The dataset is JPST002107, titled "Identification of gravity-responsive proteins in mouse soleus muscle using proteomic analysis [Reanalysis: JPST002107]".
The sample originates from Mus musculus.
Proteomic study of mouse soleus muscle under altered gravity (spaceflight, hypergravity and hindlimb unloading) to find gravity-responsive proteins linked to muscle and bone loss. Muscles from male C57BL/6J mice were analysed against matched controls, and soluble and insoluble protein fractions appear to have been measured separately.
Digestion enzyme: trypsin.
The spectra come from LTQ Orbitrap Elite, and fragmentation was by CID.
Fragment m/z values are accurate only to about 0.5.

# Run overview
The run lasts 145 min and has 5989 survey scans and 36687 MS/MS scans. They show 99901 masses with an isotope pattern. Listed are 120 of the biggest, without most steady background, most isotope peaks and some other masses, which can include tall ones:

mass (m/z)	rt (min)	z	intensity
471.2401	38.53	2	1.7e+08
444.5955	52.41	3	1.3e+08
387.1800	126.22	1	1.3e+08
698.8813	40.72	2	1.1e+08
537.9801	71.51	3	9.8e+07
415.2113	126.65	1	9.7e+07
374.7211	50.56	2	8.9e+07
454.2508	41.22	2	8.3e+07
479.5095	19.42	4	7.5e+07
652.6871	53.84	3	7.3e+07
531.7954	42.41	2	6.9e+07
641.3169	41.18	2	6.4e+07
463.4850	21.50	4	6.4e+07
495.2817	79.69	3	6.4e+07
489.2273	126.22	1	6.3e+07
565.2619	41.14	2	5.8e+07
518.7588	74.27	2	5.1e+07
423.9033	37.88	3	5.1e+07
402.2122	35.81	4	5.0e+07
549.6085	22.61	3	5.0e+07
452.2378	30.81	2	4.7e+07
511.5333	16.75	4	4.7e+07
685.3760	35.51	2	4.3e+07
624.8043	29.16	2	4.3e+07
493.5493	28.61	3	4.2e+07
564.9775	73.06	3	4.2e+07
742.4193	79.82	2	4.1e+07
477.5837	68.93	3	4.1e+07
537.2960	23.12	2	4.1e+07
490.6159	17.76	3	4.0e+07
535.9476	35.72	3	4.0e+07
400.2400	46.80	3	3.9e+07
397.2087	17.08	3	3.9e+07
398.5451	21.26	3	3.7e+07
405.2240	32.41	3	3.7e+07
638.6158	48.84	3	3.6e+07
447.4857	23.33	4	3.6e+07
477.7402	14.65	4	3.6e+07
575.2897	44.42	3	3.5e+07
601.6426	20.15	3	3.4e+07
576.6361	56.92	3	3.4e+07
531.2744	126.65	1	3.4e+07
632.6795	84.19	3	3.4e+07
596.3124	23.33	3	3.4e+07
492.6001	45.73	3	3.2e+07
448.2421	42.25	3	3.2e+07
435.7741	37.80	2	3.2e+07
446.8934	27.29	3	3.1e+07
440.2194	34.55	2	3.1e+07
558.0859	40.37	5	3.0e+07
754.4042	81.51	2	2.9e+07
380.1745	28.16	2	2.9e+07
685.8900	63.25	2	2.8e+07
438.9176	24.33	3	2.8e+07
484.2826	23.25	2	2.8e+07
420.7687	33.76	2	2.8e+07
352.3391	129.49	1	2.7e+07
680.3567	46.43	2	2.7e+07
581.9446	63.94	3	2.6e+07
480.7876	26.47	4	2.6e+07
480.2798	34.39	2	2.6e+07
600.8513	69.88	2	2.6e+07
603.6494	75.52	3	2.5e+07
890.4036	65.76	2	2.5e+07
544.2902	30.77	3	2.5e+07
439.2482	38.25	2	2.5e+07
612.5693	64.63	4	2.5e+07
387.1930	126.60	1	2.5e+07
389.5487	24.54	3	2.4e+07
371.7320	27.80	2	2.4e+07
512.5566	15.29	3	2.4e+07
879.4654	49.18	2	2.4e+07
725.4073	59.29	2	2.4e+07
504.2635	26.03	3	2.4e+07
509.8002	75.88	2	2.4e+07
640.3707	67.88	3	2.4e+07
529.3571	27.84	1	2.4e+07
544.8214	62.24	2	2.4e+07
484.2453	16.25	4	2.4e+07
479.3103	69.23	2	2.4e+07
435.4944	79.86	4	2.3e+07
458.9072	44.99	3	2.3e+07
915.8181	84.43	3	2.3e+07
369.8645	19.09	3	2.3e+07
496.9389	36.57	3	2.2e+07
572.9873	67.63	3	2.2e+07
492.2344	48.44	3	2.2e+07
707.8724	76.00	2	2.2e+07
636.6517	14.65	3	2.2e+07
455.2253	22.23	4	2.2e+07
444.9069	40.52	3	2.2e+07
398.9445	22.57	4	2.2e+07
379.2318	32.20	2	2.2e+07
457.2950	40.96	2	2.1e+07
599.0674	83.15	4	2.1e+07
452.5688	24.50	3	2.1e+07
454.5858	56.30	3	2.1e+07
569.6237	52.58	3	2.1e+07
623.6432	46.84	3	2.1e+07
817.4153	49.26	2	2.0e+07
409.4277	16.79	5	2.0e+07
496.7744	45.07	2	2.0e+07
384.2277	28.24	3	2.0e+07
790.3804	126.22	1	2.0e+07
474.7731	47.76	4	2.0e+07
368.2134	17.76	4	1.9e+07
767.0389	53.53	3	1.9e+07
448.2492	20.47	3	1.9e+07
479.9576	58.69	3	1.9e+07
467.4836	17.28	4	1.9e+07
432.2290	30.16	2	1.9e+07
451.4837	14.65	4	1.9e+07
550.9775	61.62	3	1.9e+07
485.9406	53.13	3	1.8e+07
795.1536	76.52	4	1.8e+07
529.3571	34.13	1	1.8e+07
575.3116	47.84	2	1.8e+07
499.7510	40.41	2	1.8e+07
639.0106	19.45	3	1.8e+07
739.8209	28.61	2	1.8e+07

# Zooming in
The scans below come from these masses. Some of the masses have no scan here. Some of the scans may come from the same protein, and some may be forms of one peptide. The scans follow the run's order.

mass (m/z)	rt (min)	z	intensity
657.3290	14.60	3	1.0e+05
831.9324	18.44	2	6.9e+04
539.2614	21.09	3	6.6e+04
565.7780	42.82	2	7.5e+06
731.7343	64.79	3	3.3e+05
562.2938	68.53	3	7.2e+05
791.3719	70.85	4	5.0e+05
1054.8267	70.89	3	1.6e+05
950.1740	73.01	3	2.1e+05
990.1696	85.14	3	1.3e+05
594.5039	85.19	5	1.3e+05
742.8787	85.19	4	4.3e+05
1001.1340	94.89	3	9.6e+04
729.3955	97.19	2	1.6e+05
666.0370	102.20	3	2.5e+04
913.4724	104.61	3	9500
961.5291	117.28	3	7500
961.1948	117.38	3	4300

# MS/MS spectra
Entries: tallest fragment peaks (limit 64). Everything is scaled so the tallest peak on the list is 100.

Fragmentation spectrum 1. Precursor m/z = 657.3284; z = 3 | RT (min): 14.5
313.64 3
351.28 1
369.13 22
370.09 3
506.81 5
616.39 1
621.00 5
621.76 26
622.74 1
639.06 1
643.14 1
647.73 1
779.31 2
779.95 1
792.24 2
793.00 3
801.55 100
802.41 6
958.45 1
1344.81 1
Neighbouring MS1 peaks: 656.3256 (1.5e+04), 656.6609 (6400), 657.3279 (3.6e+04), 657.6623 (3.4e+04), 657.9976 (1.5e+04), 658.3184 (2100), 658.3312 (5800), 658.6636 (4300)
First choice: TRRPKEEDTSAGTGDPPR (confidence 0.60)
From: Ubiquitin carboxyl-terminal hydrolase 5 (Usp5, P56399), if the peptide is right
Peak assignments: 801.55 is b15^2+, 369.13 is y3, 506.81 is b8^2+, 370.09 is y3 isotope, 779.31 is y15^2+, 958.45 is y10

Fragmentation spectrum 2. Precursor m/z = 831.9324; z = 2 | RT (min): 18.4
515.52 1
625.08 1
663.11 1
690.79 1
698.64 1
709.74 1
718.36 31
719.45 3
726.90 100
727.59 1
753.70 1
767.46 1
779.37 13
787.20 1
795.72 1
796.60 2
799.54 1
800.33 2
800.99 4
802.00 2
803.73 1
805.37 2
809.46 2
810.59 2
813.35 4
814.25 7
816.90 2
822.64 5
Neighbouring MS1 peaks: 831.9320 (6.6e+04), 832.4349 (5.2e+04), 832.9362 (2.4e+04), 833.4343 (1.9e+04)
First choice: NIQVGLTSGGQSFQAR (confidence 0.65)
From: Isoform 2 of Zinc finger protein 652 (Znf652, Q5DU09-2), if the peptide is right
Peak assignments: 718.36 is y14^2+, 813.35 is b8

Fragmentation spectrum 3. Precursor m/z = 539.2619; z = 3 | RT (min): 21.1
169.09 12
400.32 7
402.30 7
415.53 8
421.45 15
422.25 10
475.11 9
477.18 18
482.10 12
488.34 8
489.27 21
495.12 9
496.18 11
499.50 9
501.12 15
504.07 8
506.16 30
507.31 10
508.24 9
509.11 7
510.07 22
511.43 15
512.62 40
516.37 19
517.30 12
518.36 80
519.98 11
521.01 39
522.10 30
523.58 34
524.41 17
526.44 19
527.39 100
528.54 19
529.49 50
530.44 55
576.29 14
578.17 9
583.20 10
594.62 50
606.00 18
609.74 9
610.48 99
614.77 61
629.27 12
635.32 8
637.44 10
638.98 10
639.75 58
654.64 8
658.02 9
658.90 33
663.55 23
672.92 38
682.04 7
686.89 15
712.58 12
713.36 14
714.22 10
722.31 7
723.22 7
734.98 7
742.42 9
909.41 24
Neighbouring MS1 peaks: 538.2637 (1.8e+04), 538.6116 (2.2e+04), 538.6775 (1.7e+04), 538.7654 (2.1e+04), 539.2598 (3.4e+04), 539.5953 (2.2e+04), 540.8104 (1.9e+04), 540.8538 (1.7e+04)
First choice: N[Deamidated]GVSHKVDDSSGSIGR (confidence 0.98)
From: Glycine--tRNA ligase (Gars1, Q9CZD3)
Peak assignments: 521.01 is b10^2+, 672.92 is y13^2+, 489.27 is y5, 477.18 is b9^2+, 501.12 is y15^3+, 576.29 is y6, 629.27 is y12^2+, 482.10 is y14^3+, 496.18 is b5, 723.22 is b7, 722.31 is y14^2+

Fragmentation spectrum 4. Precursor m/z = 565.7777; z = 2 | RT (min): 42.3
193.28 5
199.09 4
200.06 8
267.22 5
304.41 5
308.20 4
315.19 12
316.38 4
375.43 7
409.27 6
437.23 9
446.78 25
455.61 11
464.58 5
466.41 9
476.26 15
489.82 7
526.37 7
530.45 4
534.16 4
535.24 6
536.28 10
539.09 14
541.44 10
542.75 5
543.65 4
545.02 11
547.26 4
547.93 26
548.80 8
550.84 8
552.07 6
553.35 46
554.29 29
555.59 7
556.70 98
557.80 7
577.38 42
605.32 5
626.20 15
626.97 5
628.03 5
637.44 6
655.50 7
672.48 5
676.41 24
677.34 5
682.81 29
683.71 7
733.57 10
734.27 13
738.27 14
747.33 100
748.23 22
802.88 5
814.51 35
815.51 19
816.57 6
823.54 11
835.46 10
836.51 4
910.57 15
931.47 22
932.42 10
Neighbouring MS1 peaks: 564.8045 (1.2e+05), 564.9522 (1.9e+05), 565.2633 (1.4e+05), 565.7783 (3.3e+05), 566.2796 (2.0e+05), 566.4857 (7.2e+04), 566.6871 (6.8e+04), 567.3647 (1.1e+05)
First choice: GYSFVTTAER (confidence 0.99)
From: Actin, alpha skeletal muscle (Acta1, P68134) (or a close relative)
Peak assignments: 556.70 is parent-H2O^2+, 577.38 is y5, 676.41 is y6, 476.26 is y4, 910.57 is y8, 823.54 is y7, 536.28 is b5-H2O, 437.23 is b4-H2O, 655.50 is b6, 526.37 is a5, 637.44 is b6-H2O, 193.28 is a2, 677.34 is y6 isotope, 308.20 is b3

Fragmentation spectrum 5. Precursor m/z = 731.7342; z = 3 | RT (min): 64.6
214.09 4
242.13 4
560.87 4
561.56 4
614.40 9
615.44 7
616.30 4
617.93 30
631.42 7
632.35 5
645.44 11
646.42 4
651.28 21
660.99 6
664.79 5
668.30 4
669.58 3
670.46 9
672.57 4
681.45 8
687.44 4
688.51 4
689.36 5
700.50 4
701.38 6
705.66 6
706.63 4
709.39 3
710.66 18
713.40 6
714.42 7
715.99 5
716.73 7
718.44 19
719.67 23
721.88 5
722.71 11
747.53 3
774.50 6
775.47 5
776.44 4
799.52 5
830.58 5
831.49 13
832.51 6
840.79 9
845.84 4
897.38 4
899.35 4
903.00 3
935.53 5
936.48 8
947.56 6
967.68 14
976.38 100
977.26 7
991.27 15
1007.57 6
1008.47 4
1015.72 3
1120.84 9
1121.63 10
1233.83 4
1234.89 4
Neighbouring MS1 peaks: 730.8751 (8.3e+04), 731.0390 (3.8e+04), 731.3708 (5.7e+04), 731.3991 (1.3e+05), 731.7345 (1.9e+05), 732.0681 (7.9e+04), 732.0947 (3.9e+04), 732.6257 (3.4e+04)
First choice: Q[Deamidated]LMEKFNLDLSTVTQALLK (confidence 0.20) or QLMEKFN[Deamidated]LDLSTVTQALLK (confidence 0.05)
Localization is not certain.
From: Telomeric repeat-binding factor 2-interacting protein 1 (Terf2ip, Q91VL8), if the peptide is right
Peak assignments (best match): 976.38 is y17^2+, 651.28 is y12^2+ or y17^3+, 967.68 is b17^2+, 614.40 is b5-NH3, 631.42 is b5, 660.99 is b11^2+, 560.87 is b9^2+

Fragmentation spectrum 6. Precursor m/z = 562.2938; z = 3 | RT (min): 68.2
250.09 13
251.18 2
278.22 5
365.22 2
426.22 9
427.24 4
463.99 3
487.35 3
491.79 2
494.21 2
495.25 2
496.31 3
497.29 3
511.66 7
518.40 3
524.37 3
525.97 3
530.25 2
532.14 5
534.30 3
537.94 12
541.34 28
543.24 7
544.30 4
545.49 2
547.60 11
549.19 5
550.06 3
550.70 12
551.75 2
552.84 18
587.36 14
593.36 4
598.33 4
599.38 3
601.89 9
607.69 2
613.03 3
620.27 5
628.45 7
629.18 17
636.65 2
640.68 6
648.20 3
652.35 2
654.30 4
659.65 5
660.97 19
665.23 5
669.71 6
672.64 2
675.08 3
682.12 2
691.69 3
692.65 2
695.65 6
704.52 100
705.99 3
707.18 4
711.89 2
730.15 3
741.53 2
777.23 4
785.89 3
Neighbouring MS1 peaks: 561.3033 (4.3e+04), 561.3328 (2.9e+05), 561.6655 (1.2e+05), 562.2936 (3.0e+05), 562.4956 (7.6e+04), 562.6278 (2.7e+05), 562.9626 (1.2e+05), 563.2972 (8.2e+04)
First choice: [Carbamidomethyl]-GYSFVTTAEREIVR (confidence 0.80)
From: Actin, alpha skeletal muscle (Acta1, P68134) (or a close relative), if the peptide is right
Peak assignments: 704.52 is y12^2+, 660.97 is y11^2+, 587.36 is y10^2+, 250.09 is a2, 537.94 is y9^2+, 278.22 is b2, 365.22 is b3

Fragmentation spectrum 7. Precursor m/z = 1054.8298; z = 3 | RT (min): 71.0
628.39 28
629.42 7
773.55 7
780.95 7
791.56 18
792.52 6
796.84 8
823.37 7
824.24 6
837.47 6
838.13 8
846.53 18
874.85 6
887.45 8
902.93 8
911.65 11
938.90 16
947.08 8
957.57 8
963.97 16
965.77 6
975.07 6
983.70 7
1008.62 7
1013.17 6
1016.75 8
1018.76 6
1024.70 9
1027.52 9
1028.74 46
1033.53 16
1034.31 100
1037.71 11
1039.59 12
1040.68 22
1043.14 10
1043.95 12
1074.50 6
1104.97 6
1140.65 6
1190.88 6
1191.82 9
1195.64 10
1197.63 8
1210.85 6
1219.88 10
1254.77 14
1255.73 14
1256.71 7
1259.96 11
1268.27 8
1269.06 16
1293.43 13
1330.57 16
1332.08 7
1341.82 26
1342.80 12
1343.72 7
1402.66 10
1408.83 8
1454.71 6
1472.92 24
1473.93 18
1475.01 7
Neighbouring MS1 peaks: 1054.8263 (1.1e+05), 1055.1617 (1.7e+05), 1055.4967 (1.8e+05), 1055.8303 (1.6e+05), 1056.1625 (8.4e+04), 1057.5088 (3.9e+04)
First choice: C[Carbamidomethyl]DIDIRKDLYANNVMSGGTTM[Oxidation]YPGIADR (confidence 0.90)
From: Actin, alpha skeletal muscle (Acta1, P68134)
Peak assignments: 628.39 is y6, 1341.82 is y13, 1472.92 is y14, 791.56 is y7, 1473.93 is y14 isotope, 1330.57 is y24^2+, 1254.77 is y12, 1255.73 is y12 isotope, 1342.80 is y13 isotope, 1039.59 is y9, 911.65 is b15^2+, 1195.64 is y22^2+, 1016.75 is b8, 1197.63 is y11, 887.45 is y24^3+, 1268.27 is b22^2+, 629.42 is y6 isotope, 983.70 is b17^2+, 1140.65 is y10, 792.52 is y7 isotope

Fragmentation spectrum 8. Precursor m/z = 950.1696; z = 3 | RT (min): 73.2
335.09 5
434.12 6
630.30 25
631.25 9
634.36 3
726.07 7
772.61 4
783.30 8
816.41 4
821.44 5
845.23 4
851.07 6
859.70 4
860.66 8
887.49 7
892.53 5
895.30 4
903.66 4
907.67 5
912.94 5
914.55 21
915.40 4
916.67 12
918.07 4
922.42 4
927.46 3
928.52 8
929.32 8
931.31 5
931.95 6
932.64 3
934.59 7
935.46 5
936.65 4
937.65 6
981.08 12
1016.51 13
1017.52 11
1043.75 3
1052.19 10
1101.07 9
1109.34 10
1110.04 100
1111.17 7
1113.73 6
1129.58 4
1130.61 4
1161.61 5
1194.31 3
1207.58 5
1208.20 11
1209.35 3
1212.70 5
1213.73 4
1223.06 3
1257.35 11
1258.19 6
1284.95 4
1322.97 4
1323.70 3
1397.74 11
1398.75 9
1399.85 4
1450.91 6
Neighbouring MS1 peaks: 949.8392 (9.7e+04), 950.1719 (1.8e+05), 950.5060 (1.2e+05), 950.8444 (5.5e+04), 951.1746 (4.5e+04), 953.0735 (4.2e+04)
First choice: VTDRNITLSLVAN[Deamidated]PSHLEAADPVVMGK (confidence 0.50) or VTDRN[Deamidated]ITLSLVANPSHLEAADPVVMGK (confidence 0.35)
Localization is not certain.
From: 2-oxoglutarate dehydrogenase complex component E1 (Ogdh, Q60597)
Peak assignments (best match): 1110.04 is b21^2+, 630.30 is y6, 1016.51 is y10, 1208.20 is b23^2+, 631.25 is y6 isotope, 1101.07 is b21-H2O^2+, 860.66 is b16^2+, 887.49 is y9, 726.07 is y14^2+, 1113.73 is b10, 335.09 is y3, 1212.70 is b11, 816.41 is y8, 1129.58 is y11, 1213.73 is b11 isotope, 1130.61 is y11 isotope

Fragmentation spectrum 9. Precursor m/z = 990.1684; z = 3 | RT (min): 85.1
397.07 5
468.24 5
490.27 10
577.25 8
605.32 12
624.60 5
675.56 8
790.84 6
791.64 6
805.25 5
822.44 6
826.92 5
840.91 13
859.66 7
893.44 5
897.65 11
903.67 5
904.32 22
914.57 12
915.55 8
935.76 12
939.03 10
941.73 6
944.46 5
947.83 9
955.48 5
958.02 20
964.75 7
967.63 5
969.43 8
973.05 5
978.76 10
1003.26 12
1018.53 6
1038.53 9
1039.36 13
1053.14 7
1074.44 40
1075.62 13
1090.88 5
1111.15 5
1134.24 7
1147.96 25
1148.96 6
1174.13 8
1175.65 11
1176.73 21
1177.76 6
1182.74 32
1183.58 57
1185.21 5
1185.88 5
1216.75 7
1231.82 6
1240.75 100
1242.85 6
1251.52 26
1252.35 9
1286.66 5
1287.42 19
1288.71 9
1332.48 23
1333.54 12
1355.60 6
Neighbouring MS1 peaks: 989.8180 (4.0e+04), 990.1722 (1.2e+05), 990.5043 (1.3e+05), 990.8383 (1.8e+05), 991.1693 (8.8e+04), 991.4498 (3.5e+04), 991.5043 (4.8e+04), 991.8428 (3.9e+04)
First choice: VC[Carbamidomethyl]HAHPTLSEAFREANLAAAFGKPINF (confidence 0.99)
From: Dihydrolipoyl dehydrogenase, mitochondrial (Dld, O08749)
Peak assignments: 1074.44 is b20^2+, 1182.74 is y22^2+, 1251.52 is y23^2+, 1147.96 is b21^2+, 1332.48 is b12-H2O, 605.32 is b5, 1003.26 is b9 or b18^2+, 490.27 is y4, 1288.71 is b24^2+, 1038.53 is b19^2+, 675.56 is b12^2+ or y6, 1134.24 is y21^2+, 822.44 is y7, 397.07 is b3, 805.25 is y7-NH3, 893.44 is y8, 967.63 is b17^2+, 468.24 is b4, 1286.66 is y24^2+

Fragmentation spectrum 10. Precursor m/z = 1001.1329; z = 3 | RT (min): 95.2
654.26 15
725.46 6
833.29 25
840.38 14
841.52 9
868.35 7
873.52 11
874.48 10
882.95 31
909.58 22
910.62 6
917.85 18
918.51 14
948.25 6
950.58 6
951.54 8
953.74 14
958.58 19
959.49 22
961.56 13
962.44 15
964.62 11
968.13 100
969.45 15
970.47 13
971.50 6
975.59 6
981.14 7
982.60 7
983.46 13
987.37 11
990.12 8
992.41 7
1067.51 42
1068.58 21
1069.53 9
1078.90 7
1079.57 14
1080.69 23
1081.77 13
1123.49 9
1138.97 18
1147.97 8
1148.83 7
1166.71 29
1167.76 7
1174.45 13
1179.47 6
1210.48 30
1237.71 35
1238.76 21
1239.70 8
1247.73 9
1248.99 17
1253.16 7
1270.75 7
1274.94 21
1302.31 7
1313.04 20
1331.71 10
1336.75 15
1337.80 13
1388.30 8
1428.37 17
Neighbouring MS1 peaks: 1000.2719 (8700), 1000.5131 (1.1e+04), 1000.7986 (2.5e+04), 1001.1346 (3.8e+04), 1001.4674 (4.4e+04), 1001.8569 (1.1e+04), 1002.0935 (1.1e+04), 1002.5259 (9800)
First choice: TGNPSHIGSIDPN[Deamidated]C[Carbamidomethyl]DVVAVVQDAFEC[Carbamidomethyl]AK (confidence 0.50) or TGNPSHIGSIDPNC[Carbamidomethyl]DVVAVVQDAFEC[Carbamidomethyl]AK isolated at M+1 (confidence 0.20) or TGN[Deamidated]PSHIGSIDPNC[Carbamidomethyl]DVVAVVQDAFEC[Carbamidomethyl]AK (confidence 0.10)
From: [Pyruvate dehydrogenase (acetyl-transferring)] kinase isozyme 4, mitochondrial (Pdk4, O70571), if the peptide is right
Peak assignments (best match): 968.13 is b19^2+, 1067.51 is y9, 1237.71 is y11, 882.95 is b17^2+, 1166.71 is y10, 833.29 is b16^2+ or b9-H2O, 909.58 is b18-H2O^2+, 1238.76 is y11 isotope, 1068.58 is y9 isotope, 1313.04 is b25^2+, 1138.97 is b22^2+ or y21-H2O^2+, 1428.37 is b27^2+, 654.26 is y5, 1336.75 is y12, 918.51 is b18^2+, 1079.57 is b11, 840.38 is y7, 1337.80 is y12 isotope, 964.62 is b10, 841.52 is y7 isotope, 951.54 is y8-NH3, 1147.97 is y21^2+, 1167.76 is y10 isotope, 725.46 is y6, 950.58 is y8-H2O

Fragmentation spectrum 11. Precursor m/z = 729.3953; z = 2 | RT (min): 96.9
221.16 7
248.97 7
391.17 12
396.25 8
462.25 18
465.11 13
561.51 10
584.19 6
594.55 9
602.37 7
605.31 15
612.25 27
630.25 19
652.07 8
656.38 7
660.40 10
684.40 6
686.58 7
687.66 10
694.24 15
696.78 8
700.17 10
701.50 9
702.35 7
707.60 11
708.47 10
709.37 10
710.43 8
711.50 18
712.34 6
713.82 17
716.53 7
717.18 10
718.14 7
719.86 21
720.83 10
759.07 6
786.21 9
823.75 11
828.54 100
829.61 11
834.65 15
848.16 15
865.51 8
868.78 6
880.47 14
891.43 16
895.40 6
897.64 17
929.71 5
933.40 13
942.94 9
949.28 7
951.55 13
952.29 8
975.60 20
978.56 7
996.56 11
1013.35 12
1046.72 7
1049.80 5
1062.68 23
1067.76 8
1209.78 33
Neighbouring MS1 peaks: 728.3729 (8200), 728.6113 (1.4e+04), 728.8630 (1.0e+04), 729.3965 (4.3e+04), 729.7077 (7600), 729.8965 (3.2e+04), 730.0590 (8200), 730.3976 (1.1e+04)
First choice: TFFSFPAVVAPFK (confidence 0.99)
From: Glycine--tRNA ligase (Gars1, Q9CZD3)
Peak assignments: 828.54 is y8, 1209.78 is y11, 612.25 is b5-H2O, 1062.68 is y10, 975.60 is y9, 630.25 is b5, 462.25 is y4, 897.64 is b8, 605.31 is y11^2+, 465.11 is b4-H2O, 391.17 is y3, 829.61 is y8 isotope, 996.56 is b9, 660.40 is y6, 561.51 is y5, 1067.76 is b10, 396.25 is b3, 221.16 is a2, 248.97 is b2, 978.56 is b9-H2O, 602.37 is a5

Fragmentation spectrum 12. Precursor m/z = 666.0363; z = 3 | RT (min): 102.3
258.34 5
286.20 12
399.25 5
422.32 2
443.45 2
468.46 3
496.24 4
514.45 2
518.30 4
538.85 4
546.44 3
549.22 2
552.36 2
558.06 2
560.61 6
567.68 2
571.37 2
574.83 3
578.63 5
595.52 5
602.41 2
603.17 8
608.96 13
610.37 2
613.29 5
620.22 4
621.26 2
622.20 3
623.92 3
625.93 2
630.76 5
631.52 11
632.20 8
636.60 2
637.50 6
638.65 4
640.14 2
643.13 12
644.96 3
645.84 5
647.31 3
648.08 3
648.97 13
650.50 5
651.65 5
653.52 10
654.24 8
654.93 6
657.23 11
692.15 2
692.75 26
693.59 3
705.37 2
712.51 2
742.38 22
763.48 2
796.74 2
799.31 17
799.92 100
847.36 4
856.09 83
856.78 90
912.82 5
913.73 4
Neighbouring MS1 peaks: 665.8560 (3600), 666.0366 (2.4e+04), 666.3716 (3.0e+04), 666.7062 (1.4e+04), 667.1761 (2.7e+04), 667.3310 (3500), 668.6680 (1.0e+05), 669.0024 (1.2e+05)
First choice: DGLLDVVEALQSPLVDK[Carbamidomethyl]K (confidence 0.45) or DGLLDVVEALQSPLVD[Carbamidomethyl]KK (confidence 0.20)
Localization is not certain.
From: Acyl-coenzyme A thioesterase 2, mitochondrial (Acot2, Q9QYR9), if the peptide is right
Peak assignments (best match): 799.92 is y14^2+, 856.09 is y15^2+, 692.75 is y12^2+, 742.38 is y13^2+, 608.96 is y16^3+, 643.13 is y11^2+, 286.20 is b3, 613.29 is b6, 399.25 is b4, 546.44 is y4, 712.51 is b7

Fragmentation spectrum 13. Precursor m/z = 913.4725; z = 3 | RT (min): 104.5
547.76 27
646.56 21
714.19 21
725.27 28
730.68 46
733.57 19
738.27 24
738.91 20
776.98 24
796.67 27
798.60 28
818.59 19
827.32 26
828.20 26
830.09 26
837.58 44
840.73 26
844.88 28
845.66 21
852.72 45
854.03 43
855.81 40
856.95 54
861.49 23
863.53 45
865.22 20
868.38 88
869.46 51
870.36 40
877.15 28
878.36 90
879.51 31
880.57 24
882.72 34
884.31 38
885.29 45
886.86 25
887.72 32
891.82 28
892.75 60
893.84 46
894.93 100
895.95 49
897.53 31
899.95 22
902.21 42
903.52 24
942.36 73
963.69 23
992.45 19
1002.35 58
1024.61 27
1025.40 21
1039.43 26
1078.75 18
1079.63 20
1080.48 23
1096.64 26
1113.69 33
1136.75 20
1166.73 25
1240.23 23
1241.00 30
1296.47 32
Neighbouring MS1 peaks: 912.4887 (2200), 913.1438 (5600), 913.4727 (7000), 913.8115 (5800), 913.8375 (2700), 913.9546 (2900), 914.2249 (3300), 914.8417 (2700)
First choice: GQLTIDQVFPYPSVLSEEQAQFLK isolated at M+1 (confidence 0.50)
From: Very long-chain specific acyl-CoA dehydrogenase, mitochondrial (Acadvl, P50544), if the peptide is right
Peak assignments: 868.38 is y15^2+, 942.36 is y16^2+, 863.53 is y7, 1296.47 is b23^2+, 830.09 is b15^2+, 646.56 is y11^2+, 1079.63 is y9, 992.45 is y8

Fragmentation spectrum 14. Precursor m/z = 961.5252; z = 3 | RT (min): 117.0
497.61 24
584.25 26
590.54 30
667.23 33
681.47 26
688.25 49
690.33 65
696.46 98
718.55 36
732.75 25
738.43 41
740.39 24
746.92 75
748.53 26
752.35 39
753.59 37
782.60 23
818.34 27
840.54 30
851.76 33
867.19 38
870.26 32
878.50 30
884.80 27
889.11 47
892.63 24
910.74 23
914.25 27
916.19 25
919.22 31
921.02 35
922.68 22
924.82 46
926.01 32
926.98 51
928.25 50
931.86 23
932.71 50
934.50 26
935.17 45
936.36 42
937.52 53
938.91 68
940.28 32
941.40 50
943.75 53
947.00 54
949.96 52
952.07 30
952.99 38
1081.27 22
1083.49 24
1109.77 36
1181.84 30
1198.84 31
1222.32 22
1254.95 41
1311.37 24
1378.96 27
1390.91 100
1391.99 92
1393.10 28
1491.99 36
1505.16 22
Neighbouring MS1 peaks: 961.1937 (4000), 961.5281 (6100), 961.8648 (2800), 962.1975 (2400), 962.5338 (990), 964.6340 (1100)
First choice: LAQKVPTAN[Deamidated]LENVLPLAEDFTEILSR (confidence 0.45) or LAQ[Deamidated]KVPTANLENVLPLAEDFTEILSR (confidence 0.15) or LAQKVPTANLEN[Deamidated]VLPLAEDFTEILSR (confidence 0.10)
Localization is not certain.
From: Vitamin D-binding protein (Gc, P21614), if the peptide is right
Peak assignments (best match): 1390.91 is y12, 1391.99 is y12 isotope, 746.92 is b14^2+, 690.33 is b13^2+, 924.82 is b9, 1254.95 is b23^2+, 752.35 is y13^2+, 718.55 is y6, 1109.77 is y9, 926.01 is b9 isotope, 952.07 is b18^2+, 681.47 is b13-H2O^2+, 584.25 is b11^2+, 1311.37 is b24^2+, 1083.49 is b20^2+

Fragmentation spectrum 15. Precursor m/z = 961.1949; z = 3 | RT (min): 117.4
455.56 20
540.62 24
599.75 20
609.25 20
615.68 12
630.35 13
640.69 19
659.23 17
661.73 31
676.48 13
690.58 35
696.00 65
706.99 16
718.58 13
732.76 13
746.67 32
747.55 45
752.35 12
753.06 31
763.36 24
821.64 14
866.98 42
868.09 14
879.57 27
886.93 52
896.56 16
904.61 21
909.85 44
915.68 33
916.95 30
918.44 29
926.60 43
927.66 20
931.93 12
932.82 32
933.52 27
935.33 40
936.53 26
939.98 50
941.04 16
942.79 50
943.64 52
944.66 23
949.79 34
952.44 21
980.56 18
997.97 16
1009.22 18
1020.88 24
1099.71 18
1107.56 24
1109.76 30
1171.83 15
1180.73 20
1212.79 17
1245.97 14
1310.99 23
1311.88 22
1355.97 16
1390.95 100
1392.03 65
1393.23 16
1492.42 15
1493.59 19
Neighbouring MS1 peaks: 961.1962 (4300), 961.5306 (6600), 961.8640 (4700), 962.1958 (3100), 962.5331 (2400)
First choice: LAQKVPTANLENVLPLAEDFTEILSR (confidence 0.90)
From: Vitamin D-binding protein (Gc, P21614)
Peak assignments: 1390.95 is y12, 1392.03 is y12 isotope, 696.00 is y12^2+, 886.93 is b17^2+, 746.67 is b14^2+, 1109.76 is y9, 1310.99 is b24^2+, 1180.73 is y10, 640.69 is b12^2+, 1009.22 is b19^2+, 980.56 is y8, 1171.83 is y21^2+, 718.58 is y6, 752.35 is y13^2+

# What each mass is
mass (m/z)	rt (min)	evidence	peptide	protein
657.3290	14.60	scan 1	TRRPKEEDTSAGTGDPPR (uncertain)	Usp5, if the peptide is right
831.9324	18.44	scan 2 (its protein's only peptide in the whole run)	NIQVGLTSGGQSFQAR (uncertain)	Znf652, if the peptide is right (rests on one peptide)
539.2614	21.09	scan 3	N[Deamidated]GVSHKVDDSSGSIGR	Gars1
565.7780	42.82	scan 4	GYSFVTTAER	Acta1 (or a close relative)
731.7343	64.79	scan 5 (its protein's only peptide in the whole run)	Q[Deamidated]LMEKFNLDLSTVTQALLK (only a guess)	Terf2ip, if the peptide is right (rests on one peptide)
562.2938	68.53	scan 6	[Carbamidomethyl]-GYSFVTTAEREIVR (uncertain)	Acta1 (or a close relative), if the peptide is right
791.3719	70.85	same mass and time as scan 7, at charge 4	C[Carbamidomethyl]DIDIRKDLYANNVMSGGTTM[Oxidation]YPGIADR	Acta1
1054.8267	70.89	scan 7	C[Carbamidomethyl]DIDIRKDLYANNVMSGGTTM[Oxidation]YPGIADR	Acta1
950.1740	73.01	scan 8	VTDRNITLSLVAN[Deamidated]PSHLEAADPVVMGK (site uncertain)	Ogdh
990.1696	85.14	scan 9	VC[Carbamidomethyl]HAHPTLSEAFREANLAAAFGKPINF	Dld
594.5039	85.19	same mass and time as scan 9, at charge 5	VC[Carbamidomethyl]HAHPTLSEAFREANLAAAFGKPINF	Dld
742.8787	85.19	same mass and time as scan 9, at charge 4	VC[Carbamidomethyl]HAHPTLSEAFREANLAAAFGKPINF	Dld
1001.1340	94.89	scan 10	TGNPSHIGSIDPN[Deamidated]C[Carbamidomethyl]DVVAVVQDAFEC[Carbamidomethyl]AK (only a guess)	Pdk4, if the peptide is right
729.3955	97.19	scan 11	TFFSFPAVVAPFK	Gars1
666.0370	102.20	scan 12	DGLLDVVEALQSPLVDK[Carbamidomethyl]K (only a guess)	Acot2, if the peptide is right
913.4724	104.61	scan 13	GQLTIDQVFPYPSVLSEEQAQFLK isolated at M+1 (uncertain)	Acadvl, if the peptide is right
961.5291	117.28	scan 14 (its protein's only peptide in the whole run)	LAQKVPTAN[Deamidated]LENVLPLAEDFTEILSR (only a guess)	Gc, if the peptide is right (rests on one peptide)
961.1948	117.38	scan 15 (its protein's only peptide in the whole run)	LAQKVPTANLENVLPLAEDFTEILSR	Gc (rests on one peptide)

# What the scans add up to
- Scans 3 and 11: 2 peptides of Glycine--tRNA ligase (Gars1, Q9CZD3). These scans cover residues 593-605 and 631-646 of its 729 residues.
- Scans 4 and 7: 2 peptides of Actin, alpha skeletal muscle (Acta1, P68134). These scans cover residues 199-208 and 287-314 of its 377 residues. 1 of the peptides could also come from a close relative. Scan 6 may belong here too.